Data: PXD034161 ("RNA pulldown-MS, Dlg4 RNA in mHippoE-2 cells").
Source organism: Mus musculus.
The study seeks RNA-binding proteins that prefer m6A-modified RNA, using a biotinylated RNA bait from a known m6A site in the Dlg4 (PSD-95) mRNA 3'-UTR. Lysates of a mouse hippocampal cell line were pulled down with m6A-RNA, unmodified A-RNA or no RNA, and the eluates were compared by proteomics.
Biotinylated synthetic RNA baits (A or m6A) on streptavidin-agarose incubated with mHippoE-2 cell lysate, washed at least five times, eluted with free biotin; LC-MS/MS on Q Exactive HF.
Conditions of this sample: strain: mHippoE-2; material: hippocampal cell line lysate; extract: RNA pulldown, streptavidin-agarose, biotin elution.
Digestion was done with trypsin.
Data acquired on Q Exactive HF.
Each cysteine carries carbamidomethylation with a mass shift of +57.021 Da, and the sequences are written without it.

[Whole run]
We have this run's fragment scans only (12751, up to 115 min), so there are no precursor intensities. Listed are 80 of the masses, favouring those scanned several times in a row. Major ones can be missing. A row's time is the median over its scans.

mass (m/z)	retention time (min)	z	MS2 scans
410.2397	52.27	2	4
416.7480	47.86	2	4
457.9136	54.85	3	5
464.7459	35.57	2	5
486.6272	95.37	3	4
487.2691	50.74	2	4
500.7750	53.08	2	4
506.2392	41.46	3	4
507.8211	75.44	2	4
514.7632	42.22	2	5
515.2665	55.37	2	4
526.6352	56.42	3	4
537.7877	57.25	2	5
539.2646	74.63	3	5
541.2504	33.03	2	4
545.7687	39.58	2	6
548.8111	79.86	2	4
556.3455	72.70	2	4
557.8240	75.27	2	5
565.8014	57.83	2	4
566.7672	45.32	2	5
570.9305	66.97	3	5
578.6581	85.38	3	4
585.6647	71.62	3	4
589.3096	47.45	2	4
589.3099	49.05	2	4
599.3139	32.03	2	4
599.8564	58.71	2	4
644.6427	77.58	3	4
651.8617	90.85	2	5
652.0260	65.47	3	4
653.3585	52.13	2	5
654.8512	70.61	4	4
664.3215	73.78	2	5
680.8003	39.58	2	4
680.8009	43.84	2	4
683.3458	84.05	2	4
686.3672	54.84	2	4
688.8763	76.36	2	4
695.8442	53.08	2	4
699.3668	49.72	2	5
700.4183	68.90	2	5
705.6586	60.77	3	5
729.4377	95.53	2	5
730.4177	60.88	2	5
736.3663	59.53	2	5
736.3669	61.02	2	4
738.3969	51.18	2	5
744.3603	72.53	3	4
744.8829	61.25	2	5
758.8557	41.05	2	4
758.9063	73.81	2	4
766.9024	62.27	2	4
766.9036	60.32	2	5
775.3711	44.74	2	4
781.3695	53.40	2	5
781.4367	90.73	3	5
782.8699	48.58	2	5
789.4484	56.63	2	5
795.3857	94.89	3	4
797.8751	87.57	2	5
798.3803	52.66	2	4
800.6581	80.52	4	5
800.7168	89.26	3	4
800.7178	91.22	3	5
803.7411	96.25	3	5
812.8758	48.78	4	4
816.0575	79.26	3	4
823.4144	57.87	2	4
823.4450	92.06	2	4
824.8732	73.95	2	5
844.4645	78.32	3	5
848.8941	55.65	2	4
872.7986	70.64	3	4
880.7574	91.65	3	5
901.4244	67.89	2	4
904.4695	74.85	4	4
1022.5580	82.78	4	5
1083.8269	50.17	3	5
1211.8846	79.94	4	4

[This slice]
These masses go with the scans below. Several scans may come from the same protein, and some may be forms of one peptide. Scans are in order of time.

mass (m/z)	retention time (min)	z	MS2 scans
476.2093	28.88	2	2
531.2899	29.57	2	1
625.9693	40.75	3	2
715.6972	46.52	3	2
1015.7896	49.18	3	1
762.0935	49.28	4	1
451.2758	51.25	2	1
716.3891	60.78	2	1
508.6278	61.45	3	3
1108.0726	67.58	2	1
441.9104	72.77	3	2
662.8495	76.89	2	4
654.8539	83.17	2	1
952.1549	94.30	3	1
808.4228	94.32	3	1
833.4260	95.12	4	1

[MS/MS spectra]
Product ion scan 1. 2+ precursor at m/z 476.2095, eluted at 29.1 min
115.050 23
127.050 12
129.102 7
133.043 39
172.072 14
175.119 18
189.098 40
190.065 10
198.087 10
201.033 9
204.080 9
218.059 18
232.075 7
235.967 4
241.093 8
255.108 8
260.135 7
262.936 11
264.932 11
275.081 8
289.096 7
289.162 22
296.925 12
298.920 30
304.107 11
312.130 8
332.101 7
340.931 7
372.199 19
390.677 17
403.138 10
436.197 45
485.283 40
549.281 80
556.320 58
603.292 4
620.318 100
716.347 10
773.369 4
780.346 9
Suggested sequence: GGGCALM[Oxidation]NR
ID confidence: 0.99
Protein: tRNA-dihydrouridine(47) synthase [NAD(P)(+)]-like (Dus3l, Q91XI1)
Fragment matches:
b(2)	115.05
imm C(cam)	133.04
b(3)	172.07
y(1)	175.12
internal GC-CO	190.07
internal CA-CO	204.08
internal GC	218.06
internal CA	232.08
internal GGC	275.08
internal GCA	289.10
y(2)	289.16
a(4)	304.11
b(4)	332.10
y(3)-CH4SO	372.20
y(6)++	390.68
b(5)	403.14
y(3)	436.20
y(4)-CH4SO	485.28
y(4)	549.28
y(5)-CH4SO	556.32
y(5)-NH3	603.29
y(5)	620.32
y(6)-CH4SO	716.35
y(7)-CH4SO	773.37
y(6)	780.35

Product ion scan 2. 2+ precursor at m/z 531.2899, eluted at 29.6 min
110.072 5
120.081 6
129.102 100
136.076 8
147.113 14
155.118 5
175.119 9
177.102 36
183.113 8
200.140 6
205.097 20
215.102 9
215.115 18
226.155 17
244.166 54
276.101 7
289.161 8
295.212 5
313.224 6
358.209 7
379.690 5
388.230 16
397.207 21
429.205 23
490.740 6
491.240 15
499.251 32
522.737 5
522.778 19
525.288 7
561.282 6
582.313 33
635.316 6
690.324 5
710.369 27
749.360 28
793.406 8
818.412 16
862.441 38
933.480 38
Suggested sequence: unassigned

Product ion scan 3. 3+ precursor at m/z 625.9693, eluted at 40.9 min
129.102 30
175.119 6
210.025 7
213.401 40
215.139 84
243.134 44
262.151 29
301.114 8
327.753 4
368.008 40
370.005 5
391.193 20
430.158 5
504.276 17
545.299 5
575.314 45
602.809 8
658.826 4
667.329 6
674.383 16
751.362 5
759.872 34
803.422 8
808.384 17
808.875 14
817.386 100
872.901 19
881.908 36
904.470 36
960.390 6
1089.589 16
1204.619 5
Suggested sequence: LEDGQEN[Deamidated]GKTEVAIESR
ID confidence: 0.99
Protein: tRNA-dihydrouridine(47) synthase [NAD(P)(+)]-like (Dus3l, Q91XI1)
Fragment matches:
y(1)	175.12
a(2)	215.14
b(2)	243.13
y(2)	262.15
internal DGQ	301.11
y(3)	391.19
internal EDGQ	430.16
y(4)	504.28
y(10)++	545.30
y(5)	575.31
y(11)++	602.81
y(12)-NH3++	658.83
y(12)++	667.33
y(6)	674.38
y(14)-NH3++	751.36
y(14)++	759.87
y(7)	803.42
y(15)-H2O++	808.38
y(15)-NH3++	808.88
y(15)++	817.39
y(16)-H2O++	872.90
y(16)++	881.91
y(8)	904.47
y(10)	1089.59
y(11)	1204.62

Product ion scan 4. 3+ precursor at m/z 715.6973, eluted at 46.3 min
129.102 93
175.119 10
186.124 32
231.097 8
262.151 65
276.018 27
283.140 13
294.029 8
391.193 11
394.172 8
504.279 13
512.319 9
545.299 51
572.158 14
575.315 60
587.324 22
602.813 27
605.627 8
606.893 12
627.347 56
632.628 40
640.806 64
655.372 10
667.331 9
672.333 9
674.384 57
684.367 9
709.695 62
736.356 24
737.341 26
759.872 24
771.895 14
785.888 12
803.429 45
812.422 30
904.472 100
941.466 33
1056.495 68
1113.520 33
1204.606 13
Compared with scan 3, this peptide measures about 269.18 Da heavier. Recurring here: scan 3's y(5), y(6), y(7), y(8), y(10)++, y(11)++, y(12)++ and y(14)++. Moved by the same mass: that scan's b(2) to 512.32 (b(4) here).
Suggested sequence: IRLEDGQEN[Deamidated]GKTEVAIESR
ID confidence: 0.99
Protein: tRNA-dihydrouridine(47) synthase [NAD(P)(+)]-like (Dus3l, Q91XI1)
Fragment matches:
y(1)	175.12
internal GK	186.12
internal TE	231.10
y(2)	262.15
y(3)	391.19
y(4)	504.28
b(4)	512.32
y(10)++	545.30
y(5)	575.32
y(11)++	602.81
b(5)	627.35
y(12)++	667.33
y(6)	674.38
b(6)	684.37
precursor-H2O+++	709.70
b(13)++	736.36
y(14)++	759.87
b(14)++	785.89
y(7)	803.43
b(7)	812.42
y(8)	904.47
b(8)	941.47
b(9)	1056.50
b(10)	1113.52

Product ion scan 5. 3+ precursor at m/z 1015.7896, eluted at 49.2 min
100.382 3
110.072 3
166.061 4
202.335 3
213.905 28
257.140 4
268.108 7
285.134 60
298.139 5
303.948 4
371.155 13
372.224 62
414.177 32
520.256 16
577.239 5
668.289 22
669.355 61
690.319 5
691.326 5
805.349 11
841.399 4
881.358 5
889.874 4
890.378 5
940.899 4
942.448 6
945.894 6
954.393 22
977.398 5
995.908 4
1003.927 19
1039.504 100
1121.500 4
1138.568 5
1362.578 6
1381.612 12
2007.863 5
Suggested sequence: FHEYLDGDKQEGACQEVPTGDPAEPGAK
ID confidence: 0.99
Protein: tRNA-dihydrouridine(47) synthase [NAD(P)(+)]-like (Dus3l, Q91XI1)
Fragment matches:
imm H	110.07
a(2)	257.14
b(2)	285.13
internal PAE	298.14
internal PTGD	371.16
y(4)	372.22
b(3)	414.18
y(11)++	520.26
b(4)	577.24
y(7)	669.36
b(5)	690.32
b(6)	805.35
y(9)	841.40
b(15)-NH3++	881.36
b(15)++	889.87
b(15)++ isotope	890.38
y(10)	942.45
b(16)++	954.39
b(8)	977.40
b(17)++	1003.93
y(11)	1039.50
y(12)	1138.57
b(11)	1362.58

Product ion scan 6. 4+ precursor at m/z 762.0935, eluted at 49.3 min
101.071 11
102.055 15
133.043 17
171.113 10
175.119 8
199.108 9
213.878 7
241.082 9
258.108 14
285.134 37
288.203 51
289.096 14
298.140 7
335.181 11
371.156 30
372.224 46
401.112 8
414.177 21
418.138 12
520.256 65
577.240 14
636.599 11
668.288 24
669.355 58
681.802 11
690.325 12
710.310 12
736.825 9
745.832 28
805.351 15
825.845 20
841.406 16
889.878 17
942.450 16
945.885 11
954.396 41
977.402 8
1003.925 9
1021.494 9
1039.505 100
The same neutral mass as scan 5, in a different charge state and at about the same time. The peaks in common include scan 5's b(16)++, b(17)++, y(4), y(7), y(9), y(10), y(11) and y(11)++.
Suggested sequence: FHEYLDGDKQEGACQEVPTGDPAEPGAK
ID confidence: 0.99
Protein: tRNA-dihydrouridine(47) synthase [NAD(P)(+)]-like (Dus3l, Q91XI1)
Fragment matches:
imm Q	101.07
imm E	102.06
imm C(cam)	133.04
internal PT-CO	171.11
internal PT	199.11
internal QE	258.11
b(2)	285.13
internal CQ	289.10
internal PAE	298.14
y(7)++	335.18
internal PTGD	371.16
y(4)	372.22
b(3)	414.18
internal CQE	418.14
y(11)++	520.26
b(4)	577.24
b(16)+++	636.60
y(7)	669.36
b(11)++	681.80
b(5)	690.33
b(12)++	710.31
b(13)-H2O++	736.83
b(13)++	745.83
b(6)	805.35
b(14)++	825.85
y(9)	841.41
b(15)++	889.88
y(10)	942.45
b(16)-NH3++	945.89
b(16)++	954.40
b(8)	977.40
b(17)++	1003.93
y(11)-H2O	1021.49
y(11)	1039.51

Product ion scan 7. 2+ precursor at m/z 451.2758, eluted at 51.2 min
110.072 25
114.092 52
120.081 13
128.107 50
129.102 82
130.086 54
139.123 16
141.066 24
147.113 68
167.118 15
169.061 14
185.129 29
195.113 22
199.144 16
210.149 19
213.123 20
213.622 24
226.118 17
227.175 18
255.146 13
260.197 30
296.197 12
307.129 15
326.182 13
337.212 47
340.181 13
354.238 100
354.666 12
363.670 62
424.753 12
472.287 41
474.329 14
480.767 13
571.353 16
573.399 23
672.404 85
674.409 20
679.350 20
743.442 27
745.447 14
Suggested sequence: no reliable match

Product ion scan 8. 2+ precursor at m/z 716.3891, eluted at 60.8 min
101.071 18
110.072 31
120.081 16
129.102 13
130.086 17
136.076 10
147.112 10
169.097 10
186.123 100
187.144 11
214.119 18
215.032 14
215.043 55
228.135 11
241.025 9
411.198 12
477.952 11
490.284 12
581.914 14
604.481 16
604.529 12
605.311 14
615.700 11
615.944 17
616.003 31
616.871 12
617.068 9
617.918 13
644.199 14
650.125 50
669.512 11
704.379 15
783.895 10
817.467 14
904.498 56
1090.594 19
Suggested sequence: NVQSVSIVDTELK
ID confidence: 0.99
Protein: Pachytene checkpoint protein 2 homolog (Trip13, Q3UA06)
Fragment matches:
imm Q	101.07
y(1)-H2O	129.10
y(1)-NH3	130.09
y(1)	147.11
a(2)	186.12
b(2)	214.12
b(4)-H2O	411.20
y(4)	490.28
y(5)	605.31
y(6)	704.38
y(7)	817.47
y(8)	904.50
y(10)	1090.59

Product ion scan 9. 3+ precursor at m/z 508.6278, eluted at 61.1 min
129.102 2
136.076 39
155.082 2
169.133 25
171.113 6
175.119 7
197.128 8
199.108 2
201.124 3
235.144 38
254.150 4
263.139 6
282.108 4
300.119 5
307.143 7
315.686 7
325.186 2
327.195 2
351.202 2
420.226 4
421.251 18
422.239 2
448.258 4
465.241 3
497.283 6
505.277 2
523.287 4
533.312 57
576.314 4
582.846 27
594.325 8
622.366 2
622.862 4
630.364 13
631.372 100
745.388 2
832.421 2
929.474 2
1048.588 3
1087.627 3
Suggested sequence: YVPVGLLERPPQR
ID confidence: 0.99
Protein: tRNA-dihydrouridine(47) synthase [NAD(P)(+)]-like (Dus3l, Q91XI1)
Fragment matches:
imm Y	136.08
internal VP-CO	169.13
internal GL	171.11
y(1)	175.12
internal VP	197.13
a(2)	235.14
internal PVG	254.15
b(2)	263.14
y(5)++	327.20
y(11)+++	421.25
y(7)++	448.26
y(4)	497.28
y(9)++	533.31
y(10)++	582.85
y(11)-H2O++	622.37
y(11)-NH3++	622.86
y(11)++	631.37
y(9)-NH3	1048.59

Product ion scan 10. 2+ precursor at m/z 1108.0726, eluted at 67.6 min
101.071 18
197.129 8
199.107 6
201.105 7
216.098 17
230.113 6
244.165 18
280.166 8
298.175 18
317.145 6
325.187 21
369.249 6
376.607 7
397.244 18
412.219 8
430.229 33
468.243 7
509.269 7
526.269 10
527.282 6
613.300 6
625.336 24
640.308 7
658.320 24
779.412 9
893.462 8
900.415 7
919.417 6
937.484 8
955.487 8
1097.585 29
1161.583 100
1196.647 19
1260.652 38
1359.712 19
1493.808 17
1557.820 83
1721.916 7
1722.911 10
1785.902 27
Suggested sequence: LTQSPMPTVVPETTVAM[Oxidation]ATPK
ID confidence: 0.90
Protein: tRNA-dihydrouridine(47) synthase [NAD(P)(+)]-like (Dus3l, Q91XI1)
Fragment matches:
imm Q	101.07
b(2)-H2O	197.13
internal PT	199.11
internal QS	216.10
internal TQ	230.11
y(2)	244.17
internal PTV-H2O	280.17
internal PTV	298.18
internal TQS	317.15
b(3)-H2O	325.19
internal PTVV	397.24
b(4)-H2O	412.22
b(4)	430.23
b(5)-H2O	509.27
internal PMPTV	526.27
b(5)	527.28
internal PMPTVV	625.34
b(6)-H2O	640.31
b(6)	658.32
y(15)++	779.41
y(17)++	893.46
b(9)-H2O	937.48
b(9)	955.49
y(11)-CH4SO	1097.59
y(11)	1161.58
y(12)-CH4SO	1196.65
y(12)	1260.65
y(13)	1359.71
y(15)	1557.82
y(17)-CH4SO	1721.92
y(17)-CH4SO isotope	1722.91
y(17)	1785.90

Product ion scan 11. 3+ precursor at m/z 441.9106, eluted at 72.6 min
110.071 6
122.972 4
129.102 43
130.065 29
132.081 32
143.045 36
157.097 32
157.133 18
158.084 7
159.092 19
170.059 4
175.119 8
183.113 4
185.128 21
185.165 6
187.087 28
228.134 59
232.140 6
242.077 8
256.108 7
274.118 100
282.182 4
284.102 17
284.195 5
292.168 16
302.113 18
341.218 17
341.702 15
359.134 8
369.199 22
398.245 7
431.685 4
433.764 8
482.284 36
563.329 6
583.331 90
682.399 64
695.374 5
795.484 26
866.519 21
Suggested sequence: DWGVALVTLHGR
ID confidence: 0.99
Protein: tRNA-dihydrouridine(47) synthase [NAD(P)(+)]-like (Dus3l, Q91XI1)
Fragment matches:
imm H	110.07
internal GV-CO	129.10
internal GV	157.10
internal AL-CO	157.13
imm W	159.09
y(1)	175.12
internal AL	185.13
internal GVA	228.13
y(2)	232.14
a(2)	274.12
b(2)-H2O	284.10
internal VAL	284.20
y(5)++	292.17
b(2)	302.11
internal GVAL	341.22
y(6)++	341.70
b(3)	359.13
y(3)	369.20
y(7)++	398.25
y(8)++	433.76
y(4)	482.28
y(5)	583.33
y(6)	682.40
y(7)	795.48
y(8)	866.52

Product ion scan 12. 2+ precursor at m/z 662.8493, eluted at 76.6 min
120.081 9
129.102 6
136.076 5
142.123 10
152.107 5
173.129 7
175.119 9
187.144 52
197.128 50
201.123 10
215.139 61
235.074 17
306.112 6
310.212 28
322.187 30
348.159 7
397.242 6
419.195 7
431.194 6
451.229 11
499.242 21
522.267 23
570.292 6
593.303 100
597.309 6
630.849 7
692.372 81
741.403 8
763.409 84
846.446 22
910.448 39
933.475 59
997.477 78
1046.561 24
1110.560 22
Suggested sequence: LTLSM[Oxidation]AVAAEFR
ID confidence: 0.99
Protein: Transcriptional regulator protein Pur-beta (Purb, O35295)
Fragment matches:
imm F	120.08
internal LS-CO	173.13
y(1)	175.12
a(2)	187.14
b(2)-H2O	197.13
internal LS	201.12
b(2)	215.14
internal SM[Oxidation]	235.07
internal SM[Oxidation]A	306.11
b(3)-H2O	310.21
y(2)	322.19
internal LSM[Oxidation]	348.16
b(4)-H2O	397.24
internal LSM[Oxidation]A	419.20
y(3)	451.23
y(9)++	499.24
y(4)	522.27
y(5)	593.30
precursor-CH4SO++	630.85
y(6)	692.37
y(7)	763.41
y(8)-CH4SO	846.45
y(8)	910.45
y(9)-CH4SO	933.48
y(9)	997.48
y(10)-CH4SO	1046.56
y(10)	1110.56

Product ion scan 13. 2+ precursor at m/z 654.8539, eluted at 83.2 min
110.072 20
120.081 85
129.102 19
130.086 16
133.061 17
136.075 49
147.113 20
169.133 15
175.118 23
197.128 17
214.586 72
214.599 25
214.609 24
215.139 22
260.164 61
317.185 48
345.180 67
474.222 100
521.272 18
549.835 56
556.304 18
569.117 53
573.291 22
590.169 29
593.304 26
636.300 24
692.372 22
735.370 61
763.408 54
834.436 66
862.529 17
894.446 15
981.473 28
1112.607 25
Relative to scan 12, the neutral mass is about 15.99 Da lighter. Recurring here: scan 12's b(2), y(1), y(5), y(6) and y(7). Moved by the same mass: scan 12's y(8) to 894.45, y(9) to 981.47.
Suggested sequence: LTLSMAVAAEFR
ID confidence: 0.99
Protein: Transcriptional regulator protein Pur-beta (Purb, O35295)
Fragment matches:
imm F	120.08
y(1)	175.12
b(2)-H2O	197.13
b(2)	215.14
y(5)	593.30
y(6)	692.37
y(7)	763.41
y(8)	894.45
y(9)	981.47

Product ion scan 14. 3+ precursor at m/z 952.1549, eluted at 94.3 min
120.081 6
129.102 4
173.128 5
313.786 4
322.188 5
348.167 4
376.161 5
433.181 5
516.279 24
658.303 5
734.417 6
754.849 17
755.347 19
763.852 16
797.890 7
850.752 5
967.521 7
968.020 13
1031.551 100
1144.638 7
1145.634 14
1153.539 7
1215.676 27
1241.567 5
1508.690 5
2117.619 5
Suggested sequence: GGGGFGGGPGPGGLQSGQTIALPAQ[Deamidated]GLIEFR
ID confidence: 0.85
Competing matches: another sequence or form - 0.15
Protein: Transcriptional regulator protein Pur-beta (Purb, O35295)
Fragment matches:
imm F	120.08
y(2)	322.19
a(5)	348.17
b(5)	376.16
b(6)	433.18
y(9)++	516.28
y(6)	734.42
y(9)	1031.55
y(10)	1144.64
b(15)	1153.54
y(11)	1215.68
b(19)-H2O	1508.69

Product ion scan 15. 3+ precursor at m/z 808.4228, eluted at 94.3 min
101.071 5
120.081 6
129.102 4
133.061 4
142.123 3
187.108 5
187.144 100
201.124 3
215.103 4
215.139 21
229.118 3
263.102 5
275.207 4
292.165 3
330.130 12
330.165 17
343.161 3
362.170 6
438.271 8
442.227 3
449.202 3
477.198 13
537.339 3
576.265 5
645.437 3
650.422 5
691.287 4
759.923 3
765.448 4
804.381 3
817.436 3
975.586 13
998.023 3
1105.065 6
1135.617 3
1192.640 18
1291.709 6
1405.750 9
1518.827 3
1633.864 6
Suggested sequence: TIDVDFVDINVGCPIDLVYKK
ID confidence: 0.99
Protein: tRNA-dihydrouridine(47) synthase [NAD(P)(+)]-like (Dus3l, Q91XI1)
Fragment matches:
imm F	120.08
y(1)-H2O	129.10
internal DV-CO	187.11
a(2)	187.14
internal ID-CO	201.12
internal DV	215.10
b(2)	215.14
internal ID	229.12
internal DF	263.10
y(2)	275.21
internal YK	292.17
internal DVD	330.13
b(3)	330.17
internal DIN	343.16
internal VDF	362.17
y(3)	438.27
internal VDIN	442.23
internal DVDF	477.20
y(4)	537.34
y(5)	650.42
y(13)++	759.92
y(6)	765.45
y(14)++	817.44
y(8)	975.59
y(17)++	998.02
y(19)++	1105.07
y(9)	1135.62
y(10)	1192.64
y(11)	1291.71
y(12)	1405.75
y(13)	1518.83
y(14)	1633.86

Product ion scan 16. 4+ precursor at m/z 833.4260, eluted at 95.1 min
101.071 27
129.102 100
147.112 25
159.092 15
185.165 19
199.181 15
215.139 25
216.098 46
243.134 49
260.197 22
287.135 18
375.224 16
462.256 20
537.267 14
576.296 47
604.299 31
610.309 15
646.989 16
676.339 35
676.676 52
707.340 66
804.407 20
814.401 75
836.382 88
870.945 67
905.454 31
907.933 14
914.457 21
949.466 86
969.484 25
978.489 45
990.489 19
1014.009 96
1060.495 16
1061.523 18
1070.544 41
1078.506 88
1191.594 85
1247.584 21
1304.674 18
Suggested sequence: IVKPNGEKPDEFESGISQALLELEMNSDLK
ID confidence: 0.99
Protein: Small ribosomal subunit protein eS7 (Rps7, P62082)
Fragment matches:
imm Q	101.07
y(1)-H2O	129.10
y(1)	147.11
a(2)	185.17
internal LE-CO	215.14
internal SQ	216.10
internal LE	243.13
y(2)	260.20
internal SQA	287.14
y(3)	375.22
y(4)	462.26
y(5)	576.30
b(19)+++	676.34
b(19)+++ isotope	676.68
y(6)	707.34
b(15)++	814.40
y(7)	836.38
b(16)++	870.95
b(17)-H2O++	905.45
b(17)++	914.46
y(8)	949.47
b(18)-H2O++	969.48
b(18)++	978.49
b(19)++	1014.01
y(9)-H2O	1060.50
b(20)++	1070.54
y(9)	1078.51
y(10)	1191.59
y(11)	1304.67
Another precursor seems to contribute: AVEEGELLQDAVGEAWSLGSSEPK (3+), giving y(8) 804.41, y(9) 990.49, y(10) 1061.52, y(12) 1247.58

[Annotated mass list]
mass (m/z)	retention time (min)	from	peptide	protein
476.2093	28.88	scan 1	GGGCALM[Oxidation]NR	Dus3l
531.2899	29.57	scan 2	unlabelled	-
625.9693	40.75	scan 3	LEDGQEN[Deamidated]GKTEVAIESR	Dus3l
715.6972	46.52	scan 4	IRLEDGQEN[Deamidated]GKTEVAIESR	Dus3l
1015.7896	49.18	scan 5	FHEYLDGDKQEGACQEVPTGDPAEPGAK	Dus3l
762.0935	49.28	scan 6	FHEYLDGDKQEGACQEVPTGDPAEPGAK	Dus3l
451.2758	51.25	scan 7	unlabelled	-
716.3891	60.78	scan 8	NVQSVSIVDTELK	Trip13
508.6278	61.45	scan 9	YVPVGLLERPPQR	Dus3l
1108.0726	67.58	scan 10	LTQSPMPTVVPETTVAM[Oxidation]ATPK	Dus3l
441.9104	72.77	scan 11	DWGVALVTLHGR	Dus3l
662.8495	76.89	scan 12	LTLSM[Oxidation]AVAAEFR	Purb
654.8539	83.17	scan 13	LTLSMAVAAEFR	Purb
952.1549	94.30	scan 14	GGGGFGGGPGPGGLQSGQTIALPAQ[Deamidated]GLIEFR	Purb
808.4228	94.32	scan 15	TIDVDFVDINVGCPIDLVYKK	Dus3l
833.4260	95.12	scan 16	IVKPNGEKPDEFESGISQALLELEMNSDLK	Rps7

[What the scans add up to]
- Scans 1, 3, 4, 5, 6, 9, 10, 11 and 15: 8 peptides of tRNA-dihydrouridine(47) synthase [NAD(P)(+)]-like (Dus3l, Q91XI1). These scans cover residues 37-64, 66-84, 224-244, 371-400, 443-454 and 572-584 of its 637 residues.
- Scans 12, 13 and 14: 2 peptides of Transcriptional regulator protein Pur-beta (Purb, O35295). These scans cover residues 85-96 and 165-195 of its 324 residues.